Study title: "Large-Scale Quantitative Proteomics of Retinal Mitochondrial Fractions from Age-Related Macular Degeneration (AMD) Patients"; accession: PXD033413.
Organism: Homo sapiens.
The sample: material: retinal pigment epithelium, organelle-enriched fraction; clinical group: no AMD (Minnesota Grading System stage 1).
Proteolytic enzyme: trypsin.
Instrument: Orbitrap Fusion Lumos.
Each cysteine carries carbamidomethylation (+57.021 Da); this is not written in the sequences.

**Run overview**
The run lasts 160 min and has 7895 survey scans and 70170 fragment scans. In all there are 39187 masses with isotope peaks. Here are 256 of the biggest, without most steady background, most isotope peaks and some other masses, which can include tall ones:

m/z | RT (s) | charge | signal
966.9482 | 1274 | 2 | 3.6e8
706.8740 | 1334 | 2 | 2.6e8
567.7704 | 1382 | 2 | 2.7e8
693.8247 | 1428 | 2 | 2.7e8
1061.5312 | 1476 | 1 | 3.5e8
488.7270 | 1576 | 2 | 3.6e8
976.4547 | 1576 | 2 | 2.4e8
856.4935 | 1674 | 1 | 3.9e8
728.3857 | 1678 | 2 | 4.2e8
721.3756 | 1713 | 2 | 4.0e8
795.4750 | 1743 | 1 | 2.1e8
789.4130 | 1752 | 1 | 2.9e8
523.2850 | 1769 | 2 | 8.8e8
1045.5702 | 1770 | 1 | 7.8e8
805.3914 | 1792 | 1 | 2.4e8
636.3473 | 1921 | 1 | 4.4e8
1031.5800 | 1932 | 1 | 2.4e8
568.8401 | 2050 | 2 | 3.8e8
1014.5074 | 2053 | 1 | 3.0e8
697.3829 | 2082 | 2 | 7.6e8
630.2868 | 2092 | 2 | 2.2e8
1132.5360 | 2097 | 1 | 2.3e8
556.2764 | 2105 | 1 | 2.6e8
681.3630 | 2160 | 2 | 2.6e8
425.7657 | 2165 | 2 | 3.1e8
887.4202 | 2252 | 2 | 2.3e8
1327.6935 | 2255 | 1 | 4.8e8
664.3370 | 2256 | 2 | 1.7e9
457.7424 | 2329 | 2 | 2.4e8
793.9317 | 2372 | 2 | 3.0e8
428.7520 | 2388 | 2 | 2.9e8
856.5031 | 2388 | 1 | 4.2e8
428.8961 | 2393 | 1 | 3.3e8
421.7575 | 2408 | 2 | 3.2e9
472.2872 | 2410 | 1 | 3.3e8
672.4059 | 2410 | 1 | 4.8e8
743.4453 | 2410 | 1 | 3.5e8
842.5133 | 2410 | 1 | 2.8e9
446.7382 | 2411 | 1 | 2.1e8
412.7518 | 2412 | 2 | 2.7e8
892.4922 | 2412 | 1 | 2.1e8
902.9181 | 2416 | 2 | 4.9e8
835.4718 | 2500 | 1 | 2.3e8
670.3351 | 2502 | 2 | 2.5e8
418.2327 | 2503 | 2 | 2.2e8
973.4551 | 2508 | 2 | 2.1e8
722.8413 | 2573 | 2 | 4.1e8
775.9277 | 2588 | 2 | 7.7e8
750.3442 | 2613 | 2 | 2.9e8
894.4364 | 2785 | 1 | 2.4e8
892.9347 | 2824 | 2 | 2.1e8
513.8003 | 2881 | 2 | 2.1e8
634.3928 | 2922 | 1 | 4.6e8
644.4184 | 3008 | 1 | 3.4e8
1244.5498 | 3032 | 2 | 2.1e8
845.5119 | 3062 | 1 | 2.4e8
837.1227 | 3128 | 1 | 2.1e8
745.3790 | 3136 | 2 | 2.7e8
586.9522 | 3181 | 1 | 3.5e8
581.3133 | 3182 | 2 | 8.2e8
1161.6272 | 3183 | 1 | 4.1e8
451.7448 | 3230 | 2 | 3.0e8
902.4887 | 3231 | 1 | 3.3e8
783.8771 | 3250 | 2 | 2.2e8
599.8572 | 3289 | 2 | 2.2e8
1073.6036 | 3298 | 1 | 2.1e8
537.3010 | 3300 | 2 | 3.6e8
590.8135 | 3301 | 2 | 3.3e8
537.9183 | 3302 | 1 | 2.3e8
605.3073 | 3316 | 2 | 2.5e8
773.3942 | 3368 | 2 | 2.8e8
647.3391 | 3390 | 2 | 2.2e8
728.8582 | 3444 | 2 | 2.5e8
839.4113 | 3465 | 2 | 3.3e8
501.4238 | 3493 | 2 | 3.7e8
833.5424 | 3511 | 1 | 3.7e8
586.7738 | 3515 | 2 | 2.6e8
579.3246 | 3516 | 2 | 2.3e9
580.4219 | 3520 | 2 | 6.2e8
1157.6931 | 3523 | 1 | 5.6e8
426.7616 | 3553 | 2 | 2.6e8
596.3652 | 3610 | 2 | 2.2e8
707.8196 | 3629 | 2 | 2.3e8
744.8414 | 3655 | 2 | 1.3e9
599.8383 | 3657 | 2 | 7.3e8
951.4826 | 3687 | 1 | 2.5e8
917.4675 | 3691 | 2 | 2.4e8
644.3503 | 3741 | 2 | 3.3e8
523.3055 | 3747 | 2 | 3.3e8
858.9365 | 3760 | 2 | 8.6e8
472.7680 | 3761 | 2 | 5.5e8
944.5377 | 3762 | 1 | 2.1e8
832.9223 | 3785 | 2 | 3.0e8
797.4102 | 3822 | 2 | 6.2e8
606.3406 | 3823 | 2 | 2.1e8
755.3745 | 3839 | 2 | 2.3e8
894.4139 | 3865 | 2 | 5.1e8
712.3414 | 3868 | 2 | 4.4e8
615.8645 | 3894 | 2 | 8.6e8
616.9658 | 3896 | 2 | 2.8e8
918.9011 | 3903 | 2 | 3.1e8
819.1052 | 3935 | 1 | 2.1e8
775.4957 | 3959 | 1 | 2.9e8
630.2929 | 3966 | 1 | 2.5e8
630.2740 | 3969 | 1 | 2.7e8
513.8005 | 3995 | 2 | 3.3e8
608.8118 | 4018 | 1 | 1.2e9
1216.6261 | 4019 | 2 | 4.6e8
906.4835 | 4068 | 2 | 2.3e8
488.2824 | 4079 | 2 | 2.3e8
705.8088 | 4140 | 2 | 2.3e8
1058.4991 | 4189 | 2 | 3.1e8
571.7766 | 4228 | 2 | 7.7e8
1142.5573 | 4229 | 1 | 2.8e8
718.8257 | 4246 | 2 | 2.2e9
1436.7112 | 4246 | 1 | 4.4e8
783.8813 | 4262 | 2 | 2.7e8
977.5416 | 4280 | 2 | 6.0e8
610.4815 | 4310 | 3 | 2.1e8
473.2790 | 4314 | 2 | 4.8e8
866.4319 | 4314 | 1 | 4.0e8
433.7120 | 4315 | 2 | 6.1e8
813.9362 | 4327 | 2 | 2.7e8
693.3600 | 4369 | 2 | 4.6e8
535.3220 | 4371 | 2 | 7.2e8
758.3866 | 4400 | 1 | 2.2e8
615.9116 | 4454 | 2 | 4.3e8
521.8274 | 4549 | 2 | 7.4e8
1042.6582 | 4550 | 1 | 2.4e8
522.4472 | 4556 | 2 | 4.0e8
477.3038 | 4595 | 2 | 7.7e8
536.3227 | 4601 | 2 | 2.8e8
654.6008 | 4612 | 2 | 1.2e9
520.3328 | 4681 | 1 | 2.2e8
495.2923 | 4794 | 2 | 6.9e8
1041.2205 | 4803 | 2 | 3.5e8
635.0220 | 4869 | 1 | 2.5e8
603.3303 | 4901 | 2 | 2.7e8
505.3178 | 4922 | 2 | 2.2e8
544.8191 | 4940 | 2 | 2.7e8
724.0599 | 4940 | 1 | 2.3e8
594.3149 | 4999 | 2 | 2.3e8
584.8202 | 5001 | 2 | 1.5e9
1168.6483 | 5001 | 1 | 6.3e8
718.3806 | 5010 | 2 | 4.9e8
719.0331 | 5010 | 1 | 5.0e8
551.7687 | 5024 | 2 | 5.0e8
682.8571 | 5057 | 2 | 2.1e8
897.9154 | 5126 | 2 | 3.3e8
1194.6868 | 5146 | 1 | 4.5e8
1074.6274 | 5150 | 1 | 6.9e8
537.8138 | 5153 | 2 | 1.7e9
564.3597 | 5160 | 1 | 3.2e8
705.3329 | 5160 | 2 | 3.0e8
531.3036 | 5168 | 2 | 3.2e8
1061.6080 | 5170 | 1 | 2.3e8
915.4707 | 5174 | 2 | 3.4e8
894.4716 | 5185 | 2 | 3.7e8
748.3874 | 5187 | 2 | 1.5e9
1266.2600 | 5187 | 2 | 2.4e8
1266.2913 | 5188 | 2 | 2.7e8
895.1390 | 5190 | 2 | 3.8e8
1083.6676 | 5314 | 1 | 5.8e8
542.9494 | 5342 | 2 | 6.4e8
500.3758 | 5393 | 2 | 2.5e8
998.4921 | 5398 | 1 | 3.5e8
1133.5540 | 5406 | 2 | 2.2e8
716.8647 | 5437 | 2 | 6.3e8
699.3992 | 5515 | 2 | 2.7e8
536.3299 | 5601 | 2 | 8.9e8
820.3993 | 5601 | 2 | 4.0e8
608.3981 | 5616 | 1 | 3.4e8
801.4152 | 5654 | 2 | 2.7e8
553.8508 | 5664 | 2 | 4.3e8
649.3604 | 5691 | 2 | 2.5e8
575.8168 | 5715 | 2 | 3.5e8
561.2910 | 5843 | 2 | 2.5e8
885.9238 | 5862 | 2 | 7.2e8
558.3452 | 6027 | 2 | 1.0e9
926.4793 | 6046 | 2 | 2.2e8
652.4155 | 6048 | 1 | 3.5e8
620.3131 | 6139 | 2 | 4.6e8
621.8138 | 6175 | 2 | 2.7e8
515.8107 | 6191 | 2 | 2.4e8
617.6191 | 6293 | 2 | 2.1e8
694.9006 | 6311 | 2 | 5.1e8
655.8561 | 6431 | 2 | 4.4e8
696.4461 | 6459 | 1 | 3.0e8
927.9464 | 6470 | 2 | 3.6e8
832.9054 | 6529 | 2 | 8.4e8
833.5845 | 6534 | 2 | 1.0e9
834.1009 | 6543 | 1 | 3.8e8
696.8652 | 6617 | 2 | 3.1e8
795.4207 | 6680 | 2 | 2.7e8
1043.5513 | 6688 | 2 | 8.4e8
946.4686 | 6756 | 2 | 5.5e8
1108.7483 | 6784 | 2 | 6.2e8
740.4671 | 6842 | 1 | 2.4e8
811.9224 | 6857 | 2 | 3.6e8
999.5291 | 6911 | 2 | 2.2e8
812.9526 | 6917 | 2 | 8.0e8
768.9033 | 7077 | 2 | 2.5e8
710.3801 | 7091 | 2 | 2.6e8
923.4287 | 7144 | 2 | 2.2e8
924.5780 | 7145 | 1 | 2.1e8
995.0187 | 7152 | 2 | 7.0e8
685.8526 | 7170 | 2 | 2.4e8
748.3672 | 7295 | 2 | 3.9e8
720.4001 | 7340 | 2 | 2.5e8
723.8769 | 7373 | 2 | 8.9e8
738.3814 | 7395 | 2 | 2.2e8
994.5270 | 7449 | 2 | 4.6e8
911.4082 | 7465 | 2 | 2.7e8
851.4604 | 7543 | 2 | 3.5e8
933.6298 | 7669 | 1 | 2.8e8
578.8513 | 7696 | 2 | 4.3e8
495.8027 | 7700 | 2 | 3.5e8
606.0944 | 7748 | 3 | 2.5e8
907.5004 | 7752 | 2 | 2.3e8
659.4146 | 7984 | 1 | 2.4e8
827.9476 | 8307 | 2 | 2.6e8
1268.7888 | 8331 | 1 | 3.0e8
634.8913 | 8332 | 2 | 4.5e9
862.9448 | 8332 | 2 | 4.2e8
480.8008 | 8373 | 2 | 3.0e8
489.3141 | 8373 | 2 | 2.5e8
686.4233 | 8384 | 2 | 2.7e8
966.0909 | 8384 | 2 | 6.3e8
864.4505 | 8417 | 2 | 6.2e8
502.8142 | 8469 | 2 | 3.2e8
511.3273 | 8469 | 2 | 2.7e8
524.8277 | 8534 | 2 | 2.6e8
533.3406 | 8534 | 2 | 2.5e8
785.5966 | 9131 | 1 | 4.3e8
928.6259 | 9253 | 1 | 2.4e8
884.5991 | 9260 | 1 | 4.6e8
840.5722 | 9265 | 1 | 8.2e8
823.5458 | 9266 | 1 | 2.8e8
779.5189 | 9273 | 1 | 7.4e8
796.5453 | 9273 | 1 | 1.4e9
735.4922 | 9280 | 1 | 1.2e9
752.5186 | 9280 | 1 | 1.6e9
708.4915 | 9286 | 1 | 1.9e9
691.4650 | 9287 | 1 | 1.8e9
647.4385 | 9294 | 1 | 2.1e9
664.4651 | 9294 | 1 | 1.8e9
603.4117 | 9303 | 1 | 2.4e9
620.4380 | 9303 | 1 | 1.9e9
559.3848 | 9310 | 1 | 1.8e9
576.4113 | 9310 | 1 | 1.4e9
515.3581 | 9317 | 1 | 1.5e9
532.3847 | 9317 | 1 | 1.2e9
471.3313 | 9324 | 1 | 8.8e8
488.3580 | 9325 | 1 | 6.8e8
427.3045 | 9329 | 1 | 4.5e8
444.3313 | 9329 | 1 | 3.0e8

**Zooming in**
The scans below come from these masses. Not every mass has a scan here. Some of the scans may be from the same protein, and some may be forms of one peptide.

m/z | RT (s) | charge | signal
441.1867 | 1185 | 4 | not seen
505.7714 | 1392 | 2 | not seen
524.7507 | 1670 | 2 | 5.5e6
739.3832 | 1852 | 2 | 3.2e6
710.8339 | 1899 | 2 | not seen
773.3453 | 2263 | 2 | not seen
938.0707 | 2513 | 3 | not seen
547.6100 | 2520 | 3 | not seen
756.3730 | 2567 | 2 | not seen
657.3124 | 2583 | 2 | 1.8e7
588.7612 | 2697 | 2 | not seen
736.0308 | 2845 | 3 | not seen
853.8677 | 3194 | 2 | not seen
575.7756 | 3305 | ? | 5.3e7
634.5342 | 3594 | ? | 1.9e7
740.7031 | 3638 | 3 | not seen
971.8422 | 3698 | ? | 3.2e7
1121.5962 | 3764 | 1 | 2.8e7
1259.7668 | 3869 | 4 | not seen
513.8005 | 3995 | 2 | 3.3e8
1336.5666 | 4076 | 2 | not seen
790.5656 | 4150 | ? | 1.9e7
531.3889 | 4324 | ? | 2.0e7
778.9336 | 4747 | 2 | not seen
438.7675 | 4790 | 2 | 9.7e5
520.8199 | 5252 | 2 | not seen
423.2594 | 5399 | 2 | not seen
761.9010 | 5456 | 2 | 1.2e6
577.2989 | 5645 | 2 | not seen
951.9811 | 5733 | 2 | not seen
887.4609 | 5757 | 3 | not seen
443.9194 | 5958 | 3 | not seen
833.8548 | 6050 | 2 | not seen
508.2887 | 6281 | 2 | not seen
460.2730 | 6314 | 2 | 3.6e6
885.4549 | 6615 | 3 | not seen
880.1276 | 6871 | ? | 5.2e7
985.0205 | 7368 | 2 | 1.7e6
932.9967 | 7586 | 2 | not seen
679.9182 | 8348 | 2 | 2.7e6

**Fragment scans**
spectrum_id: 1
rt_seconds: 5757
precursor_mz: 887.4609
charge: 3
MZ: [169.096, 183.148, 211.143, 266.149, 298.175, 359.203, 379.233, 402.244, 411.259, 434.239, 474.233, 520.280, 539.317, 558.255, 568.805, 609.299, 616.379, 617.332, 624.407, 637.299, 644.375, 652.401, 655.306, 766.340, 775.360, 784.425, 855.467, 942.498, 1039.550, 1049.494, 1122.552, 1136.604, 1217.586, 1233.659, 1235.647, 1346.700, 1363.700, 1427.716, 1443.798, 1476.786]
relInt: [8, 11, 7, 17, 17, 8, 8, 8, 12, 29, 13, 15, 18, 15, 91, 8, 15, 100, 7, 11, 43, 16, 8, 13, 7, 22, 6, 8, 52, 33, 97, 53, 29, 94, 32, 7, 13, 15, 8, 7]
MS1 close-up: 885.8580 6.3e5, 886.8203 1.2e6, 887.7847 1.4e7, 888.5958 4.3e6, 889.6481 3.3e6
Sequence: EPPPAYEPPAPAPLPPPSAPSLQPSR (highly likely)
From: Secretory carrier-associated membrane protein 3 (SCAMP3, O14828)
Fragment assignments: 359.203 y3; 784.425 y7; 855.467 y8; 942.498 y9; 1039.550 y10; 520.280 y10²⁺; 1136.604 y11; 568.805 y11²⁺; 1233.659 y12; 617.332 y12²⁺; 1443.798 y14; 655.306 b6; 1049.494 b10; 1217.586 b12; 1427.716 b14; 474.233 b5-H2O; 637.299 b6-H2O; 766.340 b7-H2O; 169.096 internal-PA; 183.148 internal-PL-CO; 211.143 internal-PL; 266.149 internal-PPA; 298.175 internal-PSL; 379.233 internal-PAPL; 434.239 internal-PPAPA; 558.255 internal-PPAYE

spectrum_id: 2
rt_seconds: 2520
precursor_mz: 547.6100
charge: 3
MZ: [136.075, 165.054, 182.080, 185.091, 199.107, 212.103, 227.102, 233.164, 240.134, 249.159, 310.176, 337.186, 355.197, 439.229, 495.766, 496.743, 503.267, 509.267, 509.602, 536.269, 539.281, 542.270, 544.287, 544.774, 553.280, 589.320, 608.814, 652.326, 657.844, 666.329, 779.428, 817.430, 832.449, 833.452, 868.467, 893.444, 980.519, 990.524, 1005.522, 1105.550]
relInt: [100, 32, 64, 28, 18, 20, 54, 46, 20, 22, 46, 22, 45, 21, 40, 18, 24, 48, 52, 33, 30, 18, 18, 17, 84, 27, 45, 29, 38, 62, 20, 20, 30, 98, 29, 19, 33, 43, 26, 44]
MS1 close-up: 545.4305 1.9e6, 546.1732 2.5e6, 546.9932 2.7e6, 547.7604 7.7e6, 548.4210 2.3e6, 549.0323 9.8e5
Sequence: DPNHFRPAGLPEKY (highly likely)
From: Serum amyloid A-2 protein (SAA2, P0DJI9) (or a close relative)
Fragment assignments: 182.080 y1; 310.176 y2; 536.269 y4; 589.320 y10²⁺; 657.844 y11²⁺; 509.267 y13³⁺; 496.743 b9²⁺; 1105.550 b10; 553.280 b10²⁺; 666.329 b12²⁺; 185.091 a2; 337.186 internal-PEK-H2O; 355.197 internal-PEK; 652.326 internal-PNHFR; 136.075 immonium Y; 509.602 y13³⁺ isotope

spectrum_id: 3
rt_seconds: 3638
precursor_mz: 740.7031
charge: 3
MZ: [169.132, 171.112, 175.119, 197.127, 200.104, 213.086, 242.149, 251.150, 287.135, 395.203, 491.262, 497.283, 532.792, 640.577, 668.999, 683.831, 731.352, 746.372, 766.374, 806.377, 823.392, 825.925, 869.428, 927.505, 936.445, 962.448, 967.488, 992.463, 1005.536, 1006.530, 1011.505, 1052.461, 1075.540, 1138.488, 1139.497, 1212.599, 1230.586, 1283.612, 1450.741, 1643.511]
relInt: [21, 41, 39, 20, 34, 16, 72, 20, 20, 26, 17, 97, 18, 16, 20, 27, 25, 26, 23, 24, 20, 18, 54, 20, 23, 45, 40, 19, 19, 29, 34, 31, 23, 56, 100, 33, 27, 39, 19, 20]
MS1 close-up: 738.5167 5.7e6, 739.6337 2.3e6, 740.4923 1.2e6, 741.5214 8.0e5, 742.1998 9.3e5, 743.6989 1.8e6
Sequence: AQSPVSGPNVAHLTDGATLNDR (almost certain)
From: Intermembrane lipid transfer protein VPS13D (VPS13D, Q5THJ4)
Fragment assignments: 175.119 y1; 746.372 y7; 962.448 y9; 1075.540 y10; 1212.599 y11; 1283.612 y12; 825.925 y16²⁺; 869.428 y17²⁺; 967.488 y19²⁺; 200.104 b2; 287.135 b3; 766.374 b16²⁺

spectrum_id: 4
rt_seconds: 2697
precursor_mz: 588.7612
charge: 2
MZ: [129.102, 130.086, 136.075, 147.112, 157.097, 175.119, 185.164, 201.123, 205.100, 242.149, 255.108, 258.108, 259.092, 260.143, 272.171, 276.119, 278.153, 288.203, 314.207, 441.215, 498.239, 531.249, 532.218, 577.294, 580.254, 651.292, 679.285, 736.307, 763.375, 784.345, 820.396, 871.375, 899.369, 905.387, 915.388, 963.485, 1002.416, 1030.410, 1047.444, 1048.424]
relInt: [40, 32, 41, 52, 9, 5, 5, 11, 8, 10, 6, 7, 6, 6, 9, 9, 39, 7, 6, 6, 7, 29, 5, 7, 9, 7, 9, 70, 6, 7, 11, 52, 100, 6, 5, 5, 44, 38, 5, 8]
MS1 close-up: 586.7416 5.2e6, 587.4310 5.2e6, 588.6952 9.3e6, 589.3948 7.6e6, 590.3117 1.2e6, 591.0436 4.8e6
Sequence: DREMFGYMK (almost certain)
From: NADH dehydrogenase [ubiquinone] 1 subunit C2 (NDUFC2, O95298) (or a close relative)
Fragment assignments: 147.112 y1; 278.153 y2; 441.215 y3; 498.239 y4; 905.387 y7; 531.249 y8²⁺; 532.218 b4; 679.285 b5; 736.307 b6; 899.369 b7; 1030.410 b8; 129.102 y1-H2O; 130.086 y1-NH3; 260.143 y2-H2O; 255.108 b2-NH3; 651.292 a5; 871.375 a7; 1002.416 a8; 580.254 p-NH3²⁺; 136.075 immonium Y

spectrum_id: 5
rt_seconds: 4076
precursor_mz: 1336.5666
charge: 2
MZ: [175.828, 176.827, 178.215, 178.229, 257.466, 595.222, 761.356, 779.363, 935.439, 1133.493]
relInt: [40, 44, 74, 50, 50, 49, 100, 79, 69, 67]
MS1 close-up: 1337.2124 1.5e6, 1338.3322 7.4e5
Sequence: SPECDKDTSICTDLDGVALCQCK (about even)
From: Protein HEG homolog 1 (HEG1, Q9ULI3), if the peptide is right
Fragment assignments: 595.222 y4; 779.363 y6; 935.439 y8; 1133.493 b10

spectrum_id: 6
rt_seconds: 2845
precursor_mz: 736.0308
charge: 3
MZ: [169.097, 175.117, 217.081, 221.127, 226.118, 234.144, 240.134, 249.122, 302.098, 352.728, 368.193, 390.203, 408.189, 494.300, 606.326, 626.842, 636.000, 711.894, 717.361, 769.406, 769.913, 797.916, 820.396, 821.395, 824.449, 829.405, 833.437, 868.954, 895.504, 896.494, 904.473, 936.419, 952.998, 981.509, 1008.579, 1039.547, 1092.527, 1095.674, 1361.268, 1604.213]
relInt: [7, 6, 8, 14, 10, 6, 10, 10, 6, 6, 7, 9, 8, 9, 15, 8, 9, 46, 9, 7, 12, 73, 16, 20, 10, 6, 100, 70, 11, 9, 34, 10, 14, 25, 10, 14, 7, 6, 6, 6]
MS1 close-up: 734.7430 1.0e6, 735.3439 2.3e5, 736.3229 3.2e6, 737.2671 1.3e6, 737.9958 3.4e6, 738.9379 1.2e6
Sequence: DEGPAAAGDGLGRPLGPTPSQSR (almost certain)
From: Solute carrier family 12 member 2 (SLC12A2, P55011)
Fragment assignments: 175.117 y1; 1039.547 y10; 626.842 y12²⁺; 711.894 y14²⁺; 769.406 y15²⁺; 797.916 y16²⁺; 833.437 y17²⁺; 868.954 y18²⁺; 904.473 y19²⁺; 952.998 y20²⁺; 981.509 y21²⁺; 302.098 b3; 217.081 a2; 169.097 internal-PA; 226.118 internal-GPA; 240.134 internal-PAA; 368.193 internal-PAAAG; 769.913 y15²⁺ isotope

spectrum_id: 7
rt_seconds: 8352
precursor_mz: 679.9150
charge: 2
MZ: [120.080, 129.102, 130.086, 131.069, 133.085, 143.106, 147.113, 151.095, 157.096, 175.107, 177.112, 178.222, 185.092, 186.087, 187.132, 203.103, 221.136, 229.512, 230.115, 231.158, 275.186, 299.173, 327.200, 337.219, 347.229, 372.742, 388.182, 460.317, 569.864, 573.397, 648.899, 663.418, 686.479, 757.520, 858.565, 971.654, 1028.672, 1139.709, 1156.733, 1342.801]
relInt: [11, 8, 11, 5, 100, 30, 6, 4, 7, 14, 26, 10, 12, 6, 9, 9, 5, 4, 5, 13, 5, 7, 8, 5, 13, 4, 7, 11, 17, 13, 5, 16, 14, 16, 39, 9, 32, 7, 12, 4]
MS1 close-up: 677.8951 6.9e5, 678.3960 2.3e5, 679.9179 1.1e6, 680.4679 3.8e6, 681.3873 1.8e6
Sequence: TTQGLTALLLSLK (almost certain)
From: Vacuolar protein sorting-associated protein 45 (VPS45, Q9NRW7)
Fragment assignments: 147.113 y1; 347.229 y3; 460.317 y4; 573.397 y5; 686.479 y6; 757.520 y7; 858.565 y8; 971.654 y9; 1028.672 y10; 1156.733 y11; 203.103 b2; 388.182 b4; 129.102 y1-H2O; 130.086 y1-NH3; 1139.709 y11-NH3; 569.864 y11-H2O²⁺; 185.092 b2-H2O; 175.107 a2; 186.087 internal-QG; 230.115 internal-TQ; 299.173 internal-QGL

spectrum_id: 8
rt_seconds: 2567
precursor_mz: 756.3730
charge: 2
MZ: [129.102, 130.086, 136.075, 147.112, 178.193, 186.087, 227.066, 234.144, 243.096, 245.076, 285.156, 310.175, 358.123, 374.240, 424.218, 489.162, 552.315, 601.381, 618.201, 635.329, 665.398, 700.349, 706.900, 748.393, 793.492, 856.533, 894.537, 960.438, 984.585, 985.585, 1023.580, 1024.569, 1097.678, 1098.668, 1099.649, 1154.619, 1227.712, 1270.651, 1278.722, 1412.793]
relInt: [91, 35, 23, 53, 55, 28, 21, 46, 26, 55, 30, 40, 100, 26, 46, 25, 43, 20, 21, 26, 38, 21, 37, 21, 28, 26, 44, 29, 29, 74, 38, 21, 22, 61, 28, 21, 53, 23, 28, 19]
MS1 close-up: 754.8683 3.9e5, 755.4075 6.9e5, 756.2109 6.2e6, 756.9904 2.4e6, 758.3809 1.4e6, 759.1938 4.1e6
Sequence: [Acetyl]-AEDMETKIKNYK (almost certain)
From: Cytochrome c oxidase subunit 6B1 (COX6B1, P14854)
Fragment assignments: 147.112 y1; 310.175 y2; 424.218 y3; 552.315 y4; 665.398 y5; 793.492 y6; 894.537 y7; 1023.580 y8; 1154.619 y9; 635.329 y10²⁺; 243.096 b2; 358.123 b3; 489.162 b4; 618.201 b5; 960.438 b8; 129.102 y1-H2O; 130.086 y1-NH3; 227.066 internal-ED-H2O; 245.076 internal-ED; 136.075 immonium Y

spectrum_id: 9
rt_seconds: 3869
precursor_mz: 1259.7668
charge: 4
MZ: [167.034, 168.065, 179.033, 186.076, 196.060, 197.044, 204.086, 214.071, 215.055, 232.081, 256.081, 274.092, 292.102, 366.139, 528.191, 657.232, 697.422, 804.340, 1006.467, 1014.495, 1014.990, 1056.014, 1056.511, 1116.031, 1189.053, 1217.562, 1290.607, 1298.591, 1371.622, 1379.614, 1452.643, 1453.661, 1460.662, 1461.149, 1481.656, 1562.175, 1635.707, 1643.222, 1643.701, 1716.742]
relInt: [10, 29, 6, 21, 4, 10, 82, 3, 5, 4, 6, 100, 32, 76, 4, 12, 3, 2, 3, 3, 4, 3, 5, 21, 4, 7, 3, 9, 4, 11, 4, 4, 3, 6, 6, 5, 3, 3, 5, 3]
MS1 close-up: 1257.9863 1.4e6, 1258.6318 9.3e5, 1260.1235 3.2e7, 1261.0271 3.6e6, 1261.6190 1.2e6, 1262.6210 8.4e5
Sequence: unidentified

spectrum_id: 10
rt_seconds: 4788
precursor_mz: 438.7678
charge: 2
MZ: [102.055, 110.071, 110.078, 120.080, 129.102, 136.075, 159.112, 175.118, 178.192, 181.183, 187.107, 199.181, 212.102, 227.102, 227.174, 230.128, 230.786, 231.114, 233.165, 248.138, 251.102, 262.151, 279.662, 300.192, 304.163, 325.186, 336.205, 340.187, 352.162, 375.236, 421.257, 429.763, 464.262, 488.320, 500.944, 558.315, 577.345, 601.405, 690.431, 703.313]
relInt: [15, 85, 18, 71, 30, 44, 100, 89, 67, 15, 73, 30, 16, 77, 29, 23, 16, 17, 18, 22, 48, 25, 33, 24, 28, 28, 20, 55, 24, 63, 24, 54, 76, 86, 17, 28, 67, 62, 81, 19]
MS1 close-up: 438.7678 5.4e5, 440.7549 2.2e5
Sequence: SVLLAAFR (highly likely)
From: A-kinase anchor protein 9 (AKAP9, Q99996)
Fragment assignments: 175.118 y1; 464.262 y4; 577.345 y5; 690.431 y6; 187.107 b2; 300.192 b3; 159.112 a2; 429.763 p-H2O²⁺; 120.080 immonium F

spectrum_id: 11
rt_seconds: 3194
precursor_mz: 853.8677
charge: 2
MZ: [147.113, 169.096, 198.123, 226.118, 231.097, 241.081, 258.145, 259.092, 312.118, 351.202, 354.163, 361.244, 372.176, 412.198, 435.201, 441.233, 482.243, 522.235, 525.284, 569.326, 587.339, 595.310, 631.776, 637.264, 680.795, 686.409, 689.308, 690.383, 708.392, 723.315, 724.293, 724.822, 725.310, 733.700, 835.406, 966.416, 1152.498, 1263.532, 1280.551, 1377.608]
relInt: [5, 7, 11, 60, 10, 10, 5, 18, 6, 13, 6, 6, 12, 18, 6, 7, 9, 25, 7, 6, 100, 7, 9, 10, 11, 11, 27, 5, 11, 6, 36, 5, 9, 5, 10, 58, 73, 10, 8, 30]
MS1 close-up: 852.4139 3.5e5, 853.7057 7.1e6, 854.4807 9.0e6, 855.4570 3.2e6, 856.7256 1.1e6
Sequence: EEAPQWLESDSCQK (almost certain)
From: WD repeat and FYVE domain-containing protein 1 (WDFY1, Q8IWB7)
Fragment assignments: 147.113 y1; 435.201 y3; 522.235 y4; 637.264 y5; 724.293 y6; 966.416 y8; 1152.498 y9; 1280.551 y10; 1377.608 y11; 689.308 y11²⁺; 724.822 y12²⁺; 259.092 b2; 258.145 y2-NH3; 1263.532 y10-NH3; 631.776 y10-H2O²⁺; 680.795 y11-NH3²⁺; 241.081 b2-H2O; 312.118 b3-H2O; 723.315 b6-H2O; 231.097 a2; 169.096 internal-AP; 198.123 internal-PQ-CO; 226.118 internal-PQ; 412.198 internal-PQW; 525.284 internal-PQWL

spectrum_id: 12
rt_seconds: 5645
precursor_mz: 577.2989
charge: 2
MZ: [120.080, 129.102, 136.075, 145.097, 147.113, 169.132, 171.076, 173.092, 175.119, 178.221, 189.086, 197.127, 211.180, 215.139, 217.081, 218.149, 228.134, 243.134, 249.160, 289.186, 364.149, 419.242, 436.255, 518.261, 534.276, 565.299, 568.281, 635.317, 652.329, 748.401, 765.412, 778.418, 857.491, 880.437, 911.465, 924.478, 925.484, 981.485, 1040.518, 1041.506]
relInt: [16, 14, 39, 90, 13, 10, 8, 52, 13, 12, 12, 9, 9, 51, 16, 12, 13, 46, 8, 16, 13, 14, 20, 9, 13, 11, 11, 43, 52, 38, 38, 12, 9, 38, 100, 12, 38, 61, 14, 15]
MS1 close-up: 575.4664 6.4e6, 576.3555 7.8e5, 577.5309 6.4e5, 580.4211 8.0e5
Sequence: LEYLTDIMR (almost certain)
From: Plexin-B3 (PLXNB3, Q9ULL4)
Fragment assignments: 175.119 y1; 419.242 y3; 635.317 y5; 748.401 y6; 911.465 y7; 243.134 b2; 215.139 a2; 136.075 immonium Y

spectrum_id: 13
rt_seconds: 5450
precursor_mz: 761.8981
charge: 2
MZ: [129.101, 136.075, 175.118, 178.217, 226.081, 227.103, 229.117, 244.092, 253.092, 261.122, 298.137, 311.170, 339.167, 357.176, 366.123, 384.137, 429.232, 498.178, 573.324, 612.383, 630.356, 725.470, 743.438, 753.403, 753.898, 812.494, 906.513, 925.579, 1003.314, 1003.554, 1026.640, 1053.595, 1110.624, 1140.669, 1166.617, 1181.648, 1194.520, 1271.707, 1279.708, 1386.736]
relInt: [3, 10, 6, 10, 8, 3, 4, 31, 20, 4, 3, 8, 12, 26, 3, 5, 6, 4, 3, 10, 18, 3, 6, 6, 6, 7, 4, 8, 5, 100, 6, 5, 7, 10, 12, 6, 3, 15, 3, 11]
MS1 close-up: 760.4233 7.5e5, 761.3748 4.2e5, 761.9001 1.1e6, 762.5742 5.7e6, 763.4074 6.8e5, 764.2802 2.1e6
Sequence: ENLYPYLGPSTLR (almost certain)
From: Vacuolar protein sorting-associated protein 45 (VPS45, Q9NRW7)
Fragment assignments: 175.118 y1; 630.356 y6; 743.438 y7; 1003.554 y9; 1166.617 y10; 1279.708 y11; 244.092 b2; 357.176 b3; 226.081 b2-H2O; 339.167 b3-H2O; 261.122 internal-YP; 136.075 immonium Y

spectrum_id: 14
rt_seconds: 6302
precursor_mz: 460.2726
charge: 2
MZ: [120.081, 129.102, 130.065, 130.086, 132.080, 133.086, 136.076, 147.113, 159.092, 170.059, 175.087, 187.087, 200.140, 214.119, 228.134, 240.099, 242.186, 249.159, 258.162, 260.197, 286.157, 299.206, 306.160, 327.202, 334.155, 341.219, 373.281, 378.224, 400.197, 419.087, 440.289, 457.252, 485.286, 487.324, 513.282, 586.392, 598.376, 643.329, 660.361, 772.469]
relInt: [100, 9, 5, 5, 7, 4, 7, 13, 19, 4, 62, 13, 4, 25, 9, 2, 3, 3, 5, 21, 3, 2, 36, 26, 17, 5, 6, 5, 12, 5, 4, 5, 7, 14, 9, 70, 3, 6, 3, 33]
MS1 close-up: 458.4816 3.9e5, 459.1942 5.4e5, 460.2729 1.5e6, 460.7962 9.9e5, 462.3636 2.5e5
Sequence: FWVNILK (almost certain)
From: Plexin-B2 (PLXNB2, O15031) (or a close relative)
Fragment assignments: 147.113 y1; 260.197 y2; 373.281 y3; 487.324 y4; 586.392 y5; 772.469 y6; 334.155 b2; 129.102 y1-H2O; 130.086 y1-NH3; 242.186 y2-H2O; 378.224 y6-NH3²⁺; 643.329 b5-NH3; 306.160 a2; 200.140 internal-NI-CO; 214.119 internal-VN; 228.134 internal-NI; 258.162 internal-WV-CO; 286.157 internal-WV; 327.202 internal-VNI; 341.219 internal-NIL; 400.197 internal-WVN; 440.289 internal-VNIL; 513.282 internal-WVNI; 120.081 immonium F; 159.092 immonium W

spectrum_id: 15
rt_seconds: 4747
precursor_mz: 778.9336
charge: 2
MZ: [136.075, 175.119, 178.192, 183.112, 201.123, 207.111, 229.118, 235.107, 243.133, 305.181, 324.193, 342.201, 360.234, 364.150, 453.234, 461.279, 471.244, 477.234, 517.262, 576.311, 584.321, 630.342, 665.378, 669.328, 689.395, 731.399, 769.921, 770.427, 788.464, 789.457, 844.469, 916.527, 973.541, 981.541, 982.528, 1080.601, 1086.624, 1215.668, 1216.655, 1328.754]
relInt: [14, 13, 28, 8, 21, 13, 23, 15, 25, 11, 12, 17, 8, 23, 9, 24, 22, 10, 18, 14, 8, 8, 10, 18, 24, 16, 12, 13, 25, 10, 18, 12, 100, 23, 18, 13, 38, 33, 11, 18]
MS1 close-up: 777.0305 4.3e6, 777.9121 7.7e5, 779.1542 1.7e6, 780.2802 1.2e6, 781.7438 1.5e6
Sequence: EVLELGQVLDTGKR (almost certain)
From: Protein canopy homolog 4 (CNPY4, Q8N129)
Fragment assignments: 175.119 y1; 360.234 y3; 461.279 y4; 576.311 y5; 689.395 y6; 788.464 y7; 916.527 y8; 973.541 y9; 1086.624 y10; 1215.668 y11; 1328.754 y12; 229.118 b2; 342.201 b3; 471.244 b4; 584.321 b5; 324.193 b3-H2O; 453.234 b4-H2O; 201.123 a2; 769.921 p-H2O²⁺; 770.427 p-NH3²⁺; 243.133 internal-LE

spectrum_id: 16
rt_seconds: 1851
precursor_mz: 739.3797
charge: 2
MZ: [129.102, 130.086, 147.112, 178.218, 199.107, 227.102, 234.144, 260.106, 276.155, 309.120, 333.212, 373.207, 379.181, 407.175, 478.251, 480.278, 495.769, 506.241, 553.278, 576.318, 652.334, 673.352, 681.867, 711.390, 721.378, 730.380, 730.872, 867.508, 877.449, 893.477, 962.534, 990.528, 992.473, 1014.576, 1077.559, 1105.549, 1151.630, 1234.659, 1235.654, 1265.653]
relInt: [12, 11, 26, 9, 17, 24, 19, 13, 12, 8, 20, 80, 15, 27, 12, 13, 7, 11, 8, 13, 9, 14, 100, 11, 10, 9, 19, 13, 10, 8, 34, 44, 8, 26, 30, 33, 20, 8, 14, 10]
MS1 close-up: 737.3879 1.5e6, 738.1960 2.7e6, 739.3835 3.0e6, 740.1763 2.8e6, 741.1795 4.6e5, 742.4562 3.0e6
Against scan 2, this peptide measures about 163.06 Da lighter. Recurring here: scan 2's b10 and b10²⁺. Moved by the same mass, divided by the ion's charge: that scan's y2 to 147.112 (y1 here), y4 to 373.207 (y3 here), y11²⁺ to 576.318 (y10²⁺ here).
Sequence: DPNHFRPAGLPEK (almost certain)
From: Serum amyloid A-2 protein (SAA2, P0DJI9) (or a close relative)
Fragment assignments: 147.112 y1; 276.155 y2; 373.207 y3; 867.508 y8; 1014.576 y9; 1151.630 y10; 576.318 y10²⁺; 681.867 y12²⁺; 992.473 b9; 1105.549 b10; 553.278 b10²⁺; 129.102 y1-H2O; 130.086 y1-NH3; 673.352 y12-NH3²⁺; 309.120 b3-H2O; 1077.559 a10; 730.380 p-H2O²⁺; 730.872 p-NH3²⁺; 199.107 internal-PE-CO; 227.102 internal-PE; 652.334 internal-PNHFR

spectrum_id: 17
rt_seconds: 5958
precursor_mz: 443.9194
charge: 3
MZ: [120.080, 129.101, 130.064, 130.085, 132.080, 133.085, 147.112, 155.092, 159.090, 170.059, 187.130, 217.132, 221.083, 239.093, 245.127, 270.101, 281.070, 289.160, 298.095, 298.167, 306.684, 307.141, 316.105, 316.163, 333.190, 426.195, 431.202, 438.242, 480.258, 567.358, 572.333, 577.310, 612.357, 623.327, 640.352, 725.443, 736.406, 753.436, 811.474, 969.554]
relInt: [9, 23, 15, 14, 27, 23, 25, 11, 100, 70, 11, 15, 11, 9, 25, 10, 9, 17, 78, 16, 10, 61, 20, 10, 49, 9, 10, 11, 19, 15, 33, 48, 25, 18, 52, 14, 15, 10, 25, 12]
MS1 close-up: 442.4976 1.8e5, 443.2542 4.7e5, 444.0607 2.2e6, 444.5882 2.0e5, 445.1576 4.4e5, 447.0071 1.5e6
Sequence: WTRPVLPFWK (almost certain)
From: Sterol 26-hydroxylase, mitochondrial (CYP27A1, Q02318)
Fragment assignments: 147.112 y1; 333.190 y2; 480.258 y3; 577.310 y4; 289.160 y4²⁺; 572.333 y9²⁺; 640.352 b5; 753.436 b6; 129.101 y1-H2O; 130.085 y1-NH3; 316.163 y2-NH3; 623.327 b5-NH3; 736.406 b6-NH3; 612.357 a5; 725.443 a6; 438.242 p-NH3³⁺; 217.132 internal-PF-CO; 245.127 internal-PF; 431.202 internal-PFW; 120.080 immonium F; 159.090 immonium W

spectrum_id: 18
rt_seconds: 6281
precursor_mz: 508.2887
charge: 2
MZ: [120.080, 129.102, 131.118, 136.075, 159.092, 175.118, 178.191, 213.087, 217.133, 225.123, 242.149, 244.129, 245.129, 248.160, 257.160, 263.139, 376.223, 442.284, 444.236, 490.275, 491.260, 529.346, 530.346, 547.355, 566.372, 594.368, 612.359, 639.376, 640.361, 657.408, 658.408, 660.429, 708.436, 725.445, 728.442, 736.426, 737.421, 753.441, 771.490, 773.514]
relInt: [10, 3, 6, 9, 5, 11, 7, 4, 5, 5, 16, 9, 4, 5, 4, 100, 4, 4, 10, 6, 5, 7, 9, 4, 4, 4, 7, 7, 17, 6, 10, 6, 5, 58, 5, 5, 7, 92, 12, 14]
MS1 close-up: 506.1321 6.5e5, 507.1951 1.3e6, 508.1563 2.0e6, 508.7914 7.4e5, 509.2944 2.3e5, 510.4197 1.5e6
Relative to scan 17, this peptide measures about 314.17 Da lighter. Recurring here: that scan's b5 and b6. Shifted by that mass: scan 17's y4 to 263.139 (y2 here).
Sequence: WTRPVLPF (highly likely)
From: Sterol 26-hydroxylase, mitochondrial (CYP27A1, Q02318)
Fragment assignments: 263.139 y2; 376.223 y3; 728.442 y6; 444.236 b3; 640.361 b5; 753.441 b6; 245.129 y2-H2O; 612.359 a5; 725.445 a6; 120.080 immonium F; 159.092 immonium W

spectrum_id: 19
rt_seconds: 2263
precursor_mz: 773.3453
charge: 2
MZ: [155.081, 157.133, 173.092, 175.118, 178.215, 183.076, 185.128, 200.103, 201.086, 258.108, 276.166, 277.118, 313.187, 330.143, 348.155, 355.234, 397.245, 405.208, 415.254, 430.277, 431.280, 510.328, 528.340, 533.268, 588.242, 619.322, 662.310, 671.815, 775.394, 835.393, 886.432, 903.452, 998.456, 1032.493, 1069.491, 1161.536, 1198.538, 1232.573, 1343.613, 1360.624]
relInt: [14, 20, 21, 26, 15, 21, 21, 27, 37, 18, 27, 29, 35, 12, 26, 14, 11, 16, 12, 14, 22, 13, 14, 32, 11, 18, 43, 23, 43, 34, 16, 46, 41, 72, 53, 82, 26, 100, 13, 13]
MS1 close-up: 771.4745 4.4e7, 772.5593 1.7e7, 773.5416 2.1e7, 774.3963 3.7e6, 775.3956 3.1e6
Sequence: EAFEAYTDHATYK (almost certain)
From: Plexin-B2 (PLXNB2, O15031)
Fragment assignments: 619.322 y5; 835.393 y7; 998.456 y8; 1069.491 y9; 1198.538 y10; 201.086 b2; 348.155 b3; 183.076 b2-H2O; 330.143 b3-H2O; 173.092 a2
Apparently also in the isolation window: LAQAEEQLEQETR/2 at m/z 772.88, with 175.118 y1; 185.128 b2; 276.166 y2; 313.187 b3; 405.208 y3; 533.268 y4; 662.310 y5; 775.394 y6; 903.452 y7; 1032.493 y8; 1161.536 y9; 1232.573 y10; 1360.624 y11

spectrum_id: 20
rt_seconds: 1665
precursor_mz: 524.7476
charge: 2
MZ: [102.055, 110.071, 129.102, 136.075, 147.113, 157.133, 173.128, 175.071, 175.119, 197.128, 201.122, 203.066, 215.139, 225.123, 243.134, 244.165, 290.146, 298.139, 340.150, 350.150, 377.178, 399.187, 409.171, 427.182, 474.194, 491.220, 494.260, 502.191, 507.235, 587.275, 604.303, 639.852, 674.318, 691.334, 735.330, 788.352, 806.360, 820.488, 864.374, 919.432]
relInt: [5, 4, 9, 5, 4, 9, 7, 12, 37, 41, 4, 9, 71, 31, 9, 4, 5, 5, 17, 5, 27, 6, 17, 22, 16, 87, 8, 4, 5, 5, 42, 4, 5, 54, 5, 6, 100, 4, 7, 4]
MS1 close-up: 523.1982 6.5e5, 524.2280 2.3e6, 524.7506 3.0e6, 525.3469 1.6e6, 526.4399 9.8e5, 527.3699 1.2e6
Sequence: ELDSLNSDR (almost certain)
From: D-beta-hydroxybutyrate dehydrogenase, mitochondrial (BDH1, Q02338)
Fragment assignments: 175.119 y1; 290.146 y2; 377.178 y3; 491.220 y4; 604.303 y5; 691.334 y6; 806.360 y7; 243.134 b2; 474.194 y4-NH3; 587.275 y5-NH3; 788.352 y7-H2O; 225.123 b2-H2O; 340.150 b3-H2O; 427.182 b4-H2O; 102.055 a1; 215.139 a2; 173.128 internal-SL-CO; 175.071 internal-DS-CO; 201.122 internal-SL; 203.066 internal-DS

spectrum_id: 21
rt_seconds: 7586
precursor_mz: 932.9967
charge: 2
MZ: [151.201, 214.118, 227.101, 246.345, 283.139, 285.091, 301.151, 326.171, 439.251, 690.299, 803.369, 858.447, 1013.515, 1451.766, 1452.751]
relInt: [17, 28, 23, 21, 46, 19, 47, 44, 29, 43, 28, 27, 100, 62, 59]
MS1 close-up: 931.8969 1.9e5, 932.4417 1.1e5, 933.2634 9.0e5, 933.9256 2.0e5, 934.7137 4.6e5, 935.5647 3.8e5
Sequence: VNSLPEVLPILN[Deamidated]SDEPK (more likely than not)
From: Integrin alpha-6 (ITGA6, P23229), if the peptide is right
Fragment assignments: 690.299 y6; 803.369 y7; 1013.515 y9; 1451.766 y13; 214.118 b2; 301.151 b3; 283.139 b3-H2O; 227.101 internal-PE; 326.171 internal-PEV

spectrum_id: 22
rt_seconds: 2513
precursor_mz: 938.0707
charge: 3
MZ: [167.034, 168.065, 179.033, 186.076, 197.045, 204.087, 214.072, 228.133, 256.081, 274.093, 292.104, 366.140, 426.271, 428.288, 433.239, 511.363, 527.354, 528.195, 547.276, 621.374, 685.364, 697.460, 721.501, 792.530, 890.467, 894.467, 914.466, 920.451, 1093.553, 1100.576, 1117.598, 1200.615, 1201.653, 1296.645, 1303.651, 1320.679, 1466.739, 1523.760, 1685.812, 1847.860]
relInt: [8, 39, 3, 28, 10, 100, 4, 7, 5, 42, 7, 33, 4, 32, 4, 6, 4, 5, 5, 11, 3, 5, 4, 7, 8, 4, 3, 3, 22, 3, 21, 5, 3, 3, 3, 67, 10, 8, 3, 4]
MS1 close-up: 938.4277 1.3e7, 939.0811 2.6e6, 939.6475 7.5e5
Sequence: VQPFN[Glycan:HexNAc3Hex4Fuc1NeuAc1]VTQGK (highly likely)
From: Lysosome-associated membrane glycoprotein 2 (LAMP2, P13473)
Fragment assignments: 433.239 y4; 890.467 y8; 228.133 b2; 685.364 b6; 914.466 b8; 168.065 HexNAc-2H2O oxonium; 186.076 HexNAc-H2O oxonium; 204.087 HexNAc oxonium; 274.093 NeuAc-H2O oxonium; 292.104 NeuAc oxonium; 366.140 HexHexNAc oxonium; 528.195 Hex2HexNAc oxonium; 1117.598 Y0; 1320.679 Y1; 1466.739 Y1+Fuc; 1523.760 Y2; 1685.812 Y3; 1847.860 Y4

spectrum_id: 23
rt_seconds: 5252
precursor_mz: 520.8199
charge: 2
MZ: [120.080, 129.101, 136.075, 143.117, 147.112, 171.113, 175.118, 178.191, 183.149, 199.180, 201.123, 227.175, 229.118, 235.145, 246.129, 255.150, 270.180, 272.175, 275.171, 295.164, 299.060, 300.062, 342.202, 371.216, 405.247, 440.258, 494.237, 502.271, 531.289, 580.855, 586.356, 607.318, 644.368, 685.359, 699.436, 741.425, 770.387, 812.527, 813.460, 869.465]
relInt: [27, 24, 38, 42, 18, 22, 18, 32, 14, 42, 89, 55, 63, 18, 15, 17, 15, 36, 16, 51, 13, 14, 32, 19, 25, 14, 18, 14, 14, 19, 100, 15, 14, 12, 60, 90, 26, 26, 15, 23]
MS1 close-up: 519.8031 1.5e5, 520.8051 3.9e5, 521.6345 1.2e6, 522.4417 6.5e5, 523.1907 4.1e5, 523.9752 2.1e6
Sequence: DLILPTIQK (almost certain)
From: Stalled ribosome sensor GCN1 (GCN1, Q92616)
Fragment assignments: 147.112 y1; 275.171 y2; 586.356 y5; 699.436 y6; 812.527 y7; 229.118 b2; 342.202 b3; 129.101 y1-H2O; 201.123 a2

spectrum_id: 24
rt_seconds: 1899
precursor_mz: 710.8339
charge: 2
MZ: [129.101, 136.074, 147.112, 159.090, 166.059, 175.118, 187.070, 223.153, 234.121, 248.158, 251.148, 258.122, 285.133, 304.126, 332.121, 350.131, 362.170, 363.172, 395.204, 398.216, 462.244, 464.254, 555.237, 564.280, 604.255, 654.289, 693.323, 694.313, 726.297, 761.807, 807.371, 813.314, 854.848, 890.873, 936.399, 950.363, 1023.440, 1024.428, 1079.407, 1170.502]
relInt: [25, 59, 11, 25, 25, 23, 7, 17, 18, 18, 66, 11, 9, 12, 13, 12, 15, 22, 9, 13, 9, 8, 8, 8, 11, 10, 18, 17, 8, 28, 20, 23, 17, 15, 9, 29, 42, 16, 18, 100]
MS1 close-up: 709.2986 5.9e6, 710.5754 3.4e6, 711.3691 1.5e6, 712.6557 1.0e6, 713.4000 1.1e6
Sequence: LHFSETTANNMR (highly likely)
From: Myelin regulatory factor (MYRF, Q9Y2G1) (or a close relative)
Fragment assignments: 175.118 y1; 807.371 y7; 936.399 y8; 1023.440 y9; 1170.502 y10; 654.289 y11²⁺; 251.148 b2; 398.216 b3; 223.153 a2

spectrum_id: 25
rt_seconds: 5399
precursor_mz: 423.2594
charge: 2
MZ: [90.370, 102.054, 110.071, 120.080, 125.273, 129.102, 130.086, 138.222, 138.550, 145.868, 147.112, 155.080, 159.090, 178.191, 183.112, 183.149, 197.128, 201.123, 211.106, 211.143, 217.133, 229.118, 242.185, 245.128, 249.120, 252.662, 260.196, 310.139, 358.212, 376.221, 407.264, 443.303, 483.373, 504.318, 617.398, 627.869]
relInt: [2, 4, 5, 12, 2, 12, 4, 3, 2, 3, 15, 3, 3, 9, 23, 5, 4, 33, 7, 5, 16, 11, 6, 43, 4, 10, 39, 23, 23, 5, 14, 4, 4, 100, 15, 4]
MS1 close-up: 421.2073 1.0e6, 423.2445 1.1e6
Sequence: EVIPFLK (almost certain)
From: Pericentriolar material 1 protein (PCM1, Q15154) (or a close relative)
Fragment assignments: 147.112 y1; 260.196 y2; 407.264 y3; 504.318 y4; 252.662 y4²⁺; 617.398 y5; 229.118 b2; 129.102 y1-H2O; 130.086 y1-NH3; 242.185 y2-H2O; 211.106 b2-H2O; 102.054 a1; 201.123 a2; 183.149 internal-IP-CO; 211.143 internal-IP; 217.133 internal-PF-CO; 245.128 internal-PF; 358.212 internal-IPF; 120.080 immonium F

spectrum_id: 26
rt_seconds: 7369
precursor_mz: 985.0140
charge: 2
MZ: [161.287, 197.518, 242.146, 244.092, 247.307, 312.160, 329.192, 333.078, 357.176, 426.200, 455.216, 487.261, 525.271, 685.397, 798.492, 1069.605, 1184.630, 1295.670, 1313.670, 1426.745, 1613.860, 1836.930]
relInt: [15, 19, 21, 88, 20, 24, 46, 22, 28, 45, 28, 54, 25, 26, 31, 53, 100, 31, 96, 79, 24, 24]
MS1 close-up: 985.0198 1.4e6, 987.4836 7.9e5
Sequence: DQLSVLEN[Deamidated]GVDIVVGTPGR (almost certain)
From: ATP-dependent RNA helicase DDX1 (DDX1, Q92499)
Fragment assignments: 329.192 y3; 487.261 y5; 685.397 y7; 798.492 y8; 1069.605 y11; 1184.630 y12; 1313.670 y13; 1426.745 y14; 244.092 b2; 357.176 b3; 1295.670 y13-H2O; 426.200 b4-H2O; 525.271 b5-H2O

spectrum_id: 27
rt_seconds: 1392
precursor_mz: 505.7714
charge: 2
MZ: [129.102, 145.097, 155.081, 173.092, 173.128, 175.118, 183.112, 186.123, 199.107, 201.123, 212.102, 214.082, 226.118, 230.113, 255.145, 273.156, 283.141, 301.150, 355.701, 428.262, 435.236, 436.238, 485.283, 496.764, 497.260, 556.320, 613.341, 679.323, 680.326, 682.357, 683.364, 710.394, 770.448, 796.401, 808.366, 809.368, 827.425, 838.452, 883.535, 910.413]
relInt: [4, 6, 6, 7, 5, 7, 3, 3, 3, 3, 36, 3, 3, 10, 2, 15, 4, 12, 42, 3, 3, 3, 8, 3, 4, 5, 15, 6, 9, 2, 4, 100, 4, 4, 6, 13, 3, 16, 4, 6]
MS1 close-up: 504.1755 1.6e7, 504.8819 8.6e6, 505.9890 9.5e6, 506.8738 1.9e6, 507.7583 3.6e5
Sequence: ATGAPGAGPGVR (almost certain)
From: Sterol 26-hydroxylase, mitochondrial (CYP27A1, Q02318)
Fragment assignments: 175.118 y1; 428.262 y4; 485.283 y5; 556.320 y6; 613.341 y7; 710.394 y8; 355.701 y8²⁺; 838.452 y10; 173.092 b2; 230.113 b3; 301.150 b4; 155.081 b2-H2O; 212.102 b3-H2O; 283.141 b4-H2O; 145.097 a2; 273.156 a4; 496.764 p-H2O²⁺; 497.260 p-NH3²⁺; 226.118 internal-GAP

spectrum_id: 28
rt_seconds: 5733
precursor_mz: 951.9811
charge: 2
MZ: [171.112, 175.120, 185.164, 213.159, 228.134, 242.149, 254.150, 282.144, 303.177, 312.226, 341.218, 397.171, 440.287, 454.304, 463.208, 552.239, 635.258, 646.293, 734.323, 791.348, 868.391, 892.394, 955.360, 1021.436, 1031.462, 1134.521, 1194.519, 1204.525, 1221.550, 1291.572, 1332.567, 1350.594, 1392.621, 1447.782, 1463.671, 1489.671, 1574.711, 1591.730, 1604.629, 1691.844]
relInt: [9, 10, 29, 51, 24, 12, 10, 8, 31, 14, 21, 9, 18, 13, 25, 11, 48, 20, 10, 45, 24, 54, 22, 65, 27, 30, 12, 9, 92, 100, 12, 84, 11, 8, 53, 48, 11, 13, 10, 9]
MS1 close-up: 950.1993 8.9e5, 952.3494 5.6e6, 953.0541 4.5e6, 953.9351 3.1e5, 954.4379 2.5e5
Sequence: VLVQLESLETGVGDQCR (almost certain)
From: Plexin-B3 (PLXNB3, Q9ULL4)
Fragment assignments: 175.120 y1; 463.208 y3; 635.258 y5; 734.323 y6; 791.348 y7; 892.394 y8; 1021.436 y9; 1134.521 y10; 1221.550 y11; 1350.594 y12; 1463.671 y13; 1591.730 y14; 213.159 b2; 312.226 b3; 440.287 b4; 1204.525 y11-NH3; 1332.567 y12-H2O; 1574.711 y14-NH3; 185.164 a2; 228.134 internal-VQ; 242.149 internal-QL; 341.218 internal-LVQ; 454.304 internal-LVQL
Apparently also in the isolation window: EGIDPTPYYWYTDQR/2 at m/z 952.43, with 303.177 y2; 868.391 y6; 1031.462 y7; 1194.519 y8; 1291.572 y9; 1392.621 y10; 1489.671 y11

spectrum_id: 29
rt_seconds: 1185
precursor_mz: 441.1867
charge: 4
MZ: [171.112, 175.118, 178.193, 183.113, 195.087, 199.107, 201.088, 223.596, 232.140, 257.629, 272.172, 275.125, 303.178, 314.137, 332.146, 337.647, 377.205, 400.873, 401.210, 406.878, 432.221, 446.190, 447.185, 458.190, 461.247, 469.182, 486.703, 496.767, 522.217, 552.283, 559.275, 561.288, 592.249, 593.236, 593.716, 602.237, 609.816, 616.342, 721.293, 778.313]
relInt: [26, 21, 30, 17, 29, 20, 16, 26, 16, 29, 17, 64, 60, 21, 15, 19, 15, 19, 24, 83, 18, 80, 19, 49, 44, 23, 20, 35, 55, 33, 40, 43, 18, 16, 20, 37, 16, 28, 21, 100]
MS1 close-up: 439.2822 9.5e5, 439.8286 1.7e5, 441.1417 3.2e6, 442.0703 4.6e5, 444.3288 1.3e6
Sequence: HHGNLCAGHGECEAGR (almost certain)
From: Integrin beta-8 (ITGB8, P26012)
Fragment assignments: 175.118 y1; 232.140 y2; 303.178 y3; 432.221 y4; 592.249 y5; 721.293 y6; 778.313 y7; 458.190 y8²⁺; 486.703 y9²⁺; 522.217 y10²⁺; 602.237 y11²⁺; 275.125 b2; 332.146 b3; 446.190 b4; 223.596 b4²⁺; 559.275 b5; 593.236 y11-H2O²⁺; 593.716 y11-NH3²⁺; 314.137 b3-H2O; 195.087 internal-HG; 201.088 internal-EA

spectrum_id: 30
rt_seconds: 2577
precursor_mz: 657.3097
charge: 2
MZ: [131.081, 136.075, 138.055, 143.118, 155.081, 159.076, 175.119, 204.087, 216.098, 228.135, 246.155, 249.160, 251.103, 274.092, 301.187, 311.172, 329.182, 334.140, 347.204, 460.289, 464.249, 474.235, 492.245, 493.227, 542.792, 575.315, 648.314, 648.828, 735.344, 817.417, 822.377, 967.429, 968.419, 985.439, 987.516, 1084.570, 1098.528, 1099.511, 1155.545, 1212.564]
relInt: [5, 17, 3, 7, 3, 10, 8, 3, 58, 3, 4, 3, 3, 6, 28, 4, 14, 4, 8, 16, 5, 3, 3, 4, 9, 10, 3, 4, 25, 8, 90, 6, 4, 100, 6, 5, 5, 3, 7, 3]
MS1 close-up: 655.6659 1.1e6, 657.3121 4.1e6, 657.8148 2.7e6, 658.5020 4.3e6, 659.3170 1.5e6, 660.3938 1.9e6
Sequence: TGGLYSCDITAR (almost certain)
From: Integrin alpha-6 (ITGA6, P23229)
Fragment assignments: 175.119 y1; 246.155 y2; 347.204 y3; 460.289 y4; 575.315 y5; 735.344 y6; 822.377 y7; 985.439 y8; 493.227 y8²⁺; 1098.528 y9; 1155.545 y10; 1212.564 y11; 159.076 b2; 216.098 b3; 329.182 b4; 492.245 b5; 968.419 y8-NH3; 311.172 b4-H2O; 474.235 b5-H2O; 131.081 a2; 301.187 a4; 464.249 a5; 228.135 internal-GGL; 251.103 internal-YS; 136.075 immonium Y

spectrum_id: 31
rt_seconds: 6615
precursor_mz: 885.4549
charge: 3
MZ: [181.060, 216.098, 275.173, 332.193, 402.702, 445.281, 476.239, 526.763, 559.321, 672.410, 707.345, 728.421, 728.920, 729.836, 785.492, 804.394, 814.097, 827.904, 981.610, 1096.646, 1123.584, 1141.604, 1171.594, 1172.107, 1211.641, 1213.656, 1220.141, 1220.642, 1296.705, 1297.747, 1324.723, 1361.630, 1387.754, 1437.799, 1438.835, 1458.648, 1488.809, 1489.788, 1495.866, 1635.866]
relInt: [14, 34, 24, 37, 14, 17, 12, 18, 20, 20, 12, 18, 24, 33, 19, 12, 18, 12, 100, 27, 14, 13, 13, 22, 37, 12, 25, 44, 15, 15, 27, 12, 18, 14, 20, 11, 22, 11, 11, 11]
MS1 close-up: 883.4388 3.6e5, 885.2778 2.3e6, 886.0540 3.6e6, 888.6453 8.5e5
Sequence: SQPPGISSQHFTYQDPVLLSLSPR (highly likely)
From: Plexin-B3 (PLXNB3, Q9ULL4)
Fragment assignments: 559.321 y5; 672.410 y6; 785.492 y7; 981.610 y9; 1096.646 y10; 1387.754 y12; 1488.809 y13; 1635.866 y14; 1171.594 y21²⁺; 1220.141 y22²⁺; 216.098 b2; 1211.641 y22-NH3²⁺; 1220.642 y22²⁺ isotope
Apparently also in the isolation window: ALESPERPFLAILGGAK/2 at m/z 885.00, with 275.173 y3; 332.193 y4; 445.281 y5; 1324.723 b12

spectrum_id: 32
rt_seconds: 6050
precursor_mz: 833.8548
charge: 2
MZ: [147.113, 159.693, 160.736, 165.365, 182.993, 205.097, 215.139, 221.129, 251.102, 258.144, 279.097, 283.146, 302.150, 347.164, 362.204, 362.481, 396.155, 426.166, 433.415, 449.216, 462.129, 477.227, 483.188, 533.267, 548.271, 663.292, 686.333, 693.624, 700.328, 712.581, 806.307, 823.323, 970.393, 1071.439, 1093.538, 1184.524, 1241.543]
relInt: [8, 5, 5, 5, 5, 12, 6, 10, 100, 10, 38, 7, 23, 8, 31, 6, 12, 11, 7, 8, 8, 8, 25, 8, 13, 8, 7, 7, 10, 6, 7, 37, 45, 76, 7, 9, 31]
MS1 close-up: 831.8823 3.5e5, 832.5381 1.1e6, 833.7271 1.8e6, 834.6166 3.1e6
Sequence: DYFGLTFCDADSQK (almost certain)
From: Band 4.1-like protein 1 (EPB41L1, Q9H4G0)
Fragment assignments: 147.113 y1; 362.204 y3; 477.227 y4; 548.271 y5; 663.292 y6; 823.323 y7; 970.393 y8; 1071.439 y9; 1184.524 y10; 1241.543 y11; 279.097 b2; 426.166 b3; 483.188 b4; 258.144 y2-NH3; 806.307 y7-NH3; 251.102 a2; 205.097 internal-FG; 215.139 internal-LT; 462.129 internal-CDAD

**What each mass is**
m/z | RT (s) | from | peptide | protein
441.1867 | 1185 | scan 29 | HHGNLCAGHGECEAGR | ITGB8
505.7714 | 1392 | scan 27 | ATGAPGAGPGVR | CYP27A1
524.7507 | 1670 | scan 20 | ELDSLNSDR | BDH1
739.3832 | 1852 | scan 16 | DPNHFRPAGLPEK | SAA2 (or a close relative)
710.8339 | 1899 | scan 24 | LHFSETTANNMR | MYRF (or a close relative)
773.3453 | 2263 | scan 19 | EAFEAYTDHATYK | PLXNB2
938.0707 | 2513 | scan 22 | VQPFN[Glycan:HexNAc3Hex4Fuc1NeuAc1]VTQGK | LAMP2
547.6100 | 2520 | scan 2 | DPNHFRPAGLPEKY | SAA2 (or a close relative)
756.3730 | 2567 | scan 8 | [Acetyl]-AEDMETKIKNYK | COX6B1
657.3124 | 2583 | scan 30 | TGGLYSCDITAR | ITGA6
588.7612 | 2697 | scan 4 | DREMFGYMK | NDUFC2 (or a close relative)
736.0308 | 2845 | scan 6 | DEGPAAAGDGLGRPLGPTPSQSR | SLC12A2
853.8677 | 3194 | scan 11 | EEAPQWLESDSCQK | WDFY1
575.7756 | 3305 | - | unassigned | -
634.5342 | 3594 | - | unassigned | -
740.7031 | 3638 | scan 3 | AQSPVSGPNVAHLTDGATLNDR | VPS13D
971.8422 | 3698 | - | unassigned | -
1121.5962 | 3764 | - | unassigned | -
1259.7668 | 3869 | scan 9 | unassigned | -
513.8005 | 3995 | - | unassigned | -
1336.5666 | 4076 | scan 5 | SPECDKDTSICTDLDGVALCQCK (uncertain) | HEG1, if the peptide is right
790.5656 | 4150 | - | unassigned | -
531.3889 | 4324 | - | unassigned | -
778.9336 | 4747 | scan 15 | EVLELGQVLDTGKR | CNPY4
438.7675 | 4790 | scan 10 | SVLLAAFR | AKAP9
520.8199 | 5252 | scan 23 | DLILPTIQK | GCN1
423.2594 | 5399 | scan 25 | EVIPFLK | PCM1 (or a close relative)
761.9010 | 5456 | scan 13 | ENLYPYLGPSTLR | VPS45
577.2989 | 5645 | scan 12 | LEYLTDIMR | PLXNB3
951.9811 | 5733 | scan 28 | VLVQLESLETGVGDQCR | PLXNB3
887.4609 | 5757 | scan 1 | EPPPAYEPPAPAPLPPPSAPSLQPSR | SCAMP3
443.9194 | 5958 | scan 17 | WTRPVLPFWK | CYP27A1
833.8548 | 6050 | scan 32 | DYFGLTFCDADSQK | EPB41L1
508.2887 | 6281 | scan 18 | WTRPVLPF | CYP27A1
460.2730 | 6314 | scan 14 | FWVNILK | PLXNB2 (or a close relative)
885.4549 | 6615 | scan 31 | SQPPGISSQHFTYQDPVLLSLSPR | PLXNB3
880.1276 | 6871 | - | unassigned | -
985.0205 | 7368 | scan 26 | DQLSVLEN[Deamidated]GVDIVVGTPGR | DDX1
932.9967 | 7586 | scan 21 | VNSLPEVLPILN[Deamidated]SDEPK (uncertain) | ITGA6, if the peptide is right
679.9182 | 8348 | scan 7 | TTQGLTALLLSLK | VPS45

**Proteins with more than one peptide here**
- Scans 2 and 16: 2 peptides of Serum amyloid A-2 protein (SAA2, P0DJI9). These scans cover residues 109-122 of its 122 residues. Each could also come from a close relative.
- Scans 7 and 13: 2 peptides of Vacuolar protein sorting-associated protein 45 (VPS45, Q9NRW7). These scans cover residues 158-170 and 484-496 of its 570 residues.
- Scans 12, 28 and 31: 3 peptides of Plexin-B3 (PLXNB3, Q9ULL4). These scans cover residues 912-935, 1290-1306 and 1416-1424 of its 1909 residues.
- Scans 14 and 19: 2 peptides of Plexin-B2 (PLXNB2, O15031). These scans cover residues 195-207 and 1688-1694 of its 1838 residues. 1 of the peptides could also come from a close relative.
- Scans 17, 18 and 27: 3 peptides of Sterol 26-hydroxylase, mitochondrial (CYP27A1, Q02318). These scans cover residues 40-51 and 260-269 of its 531 residues.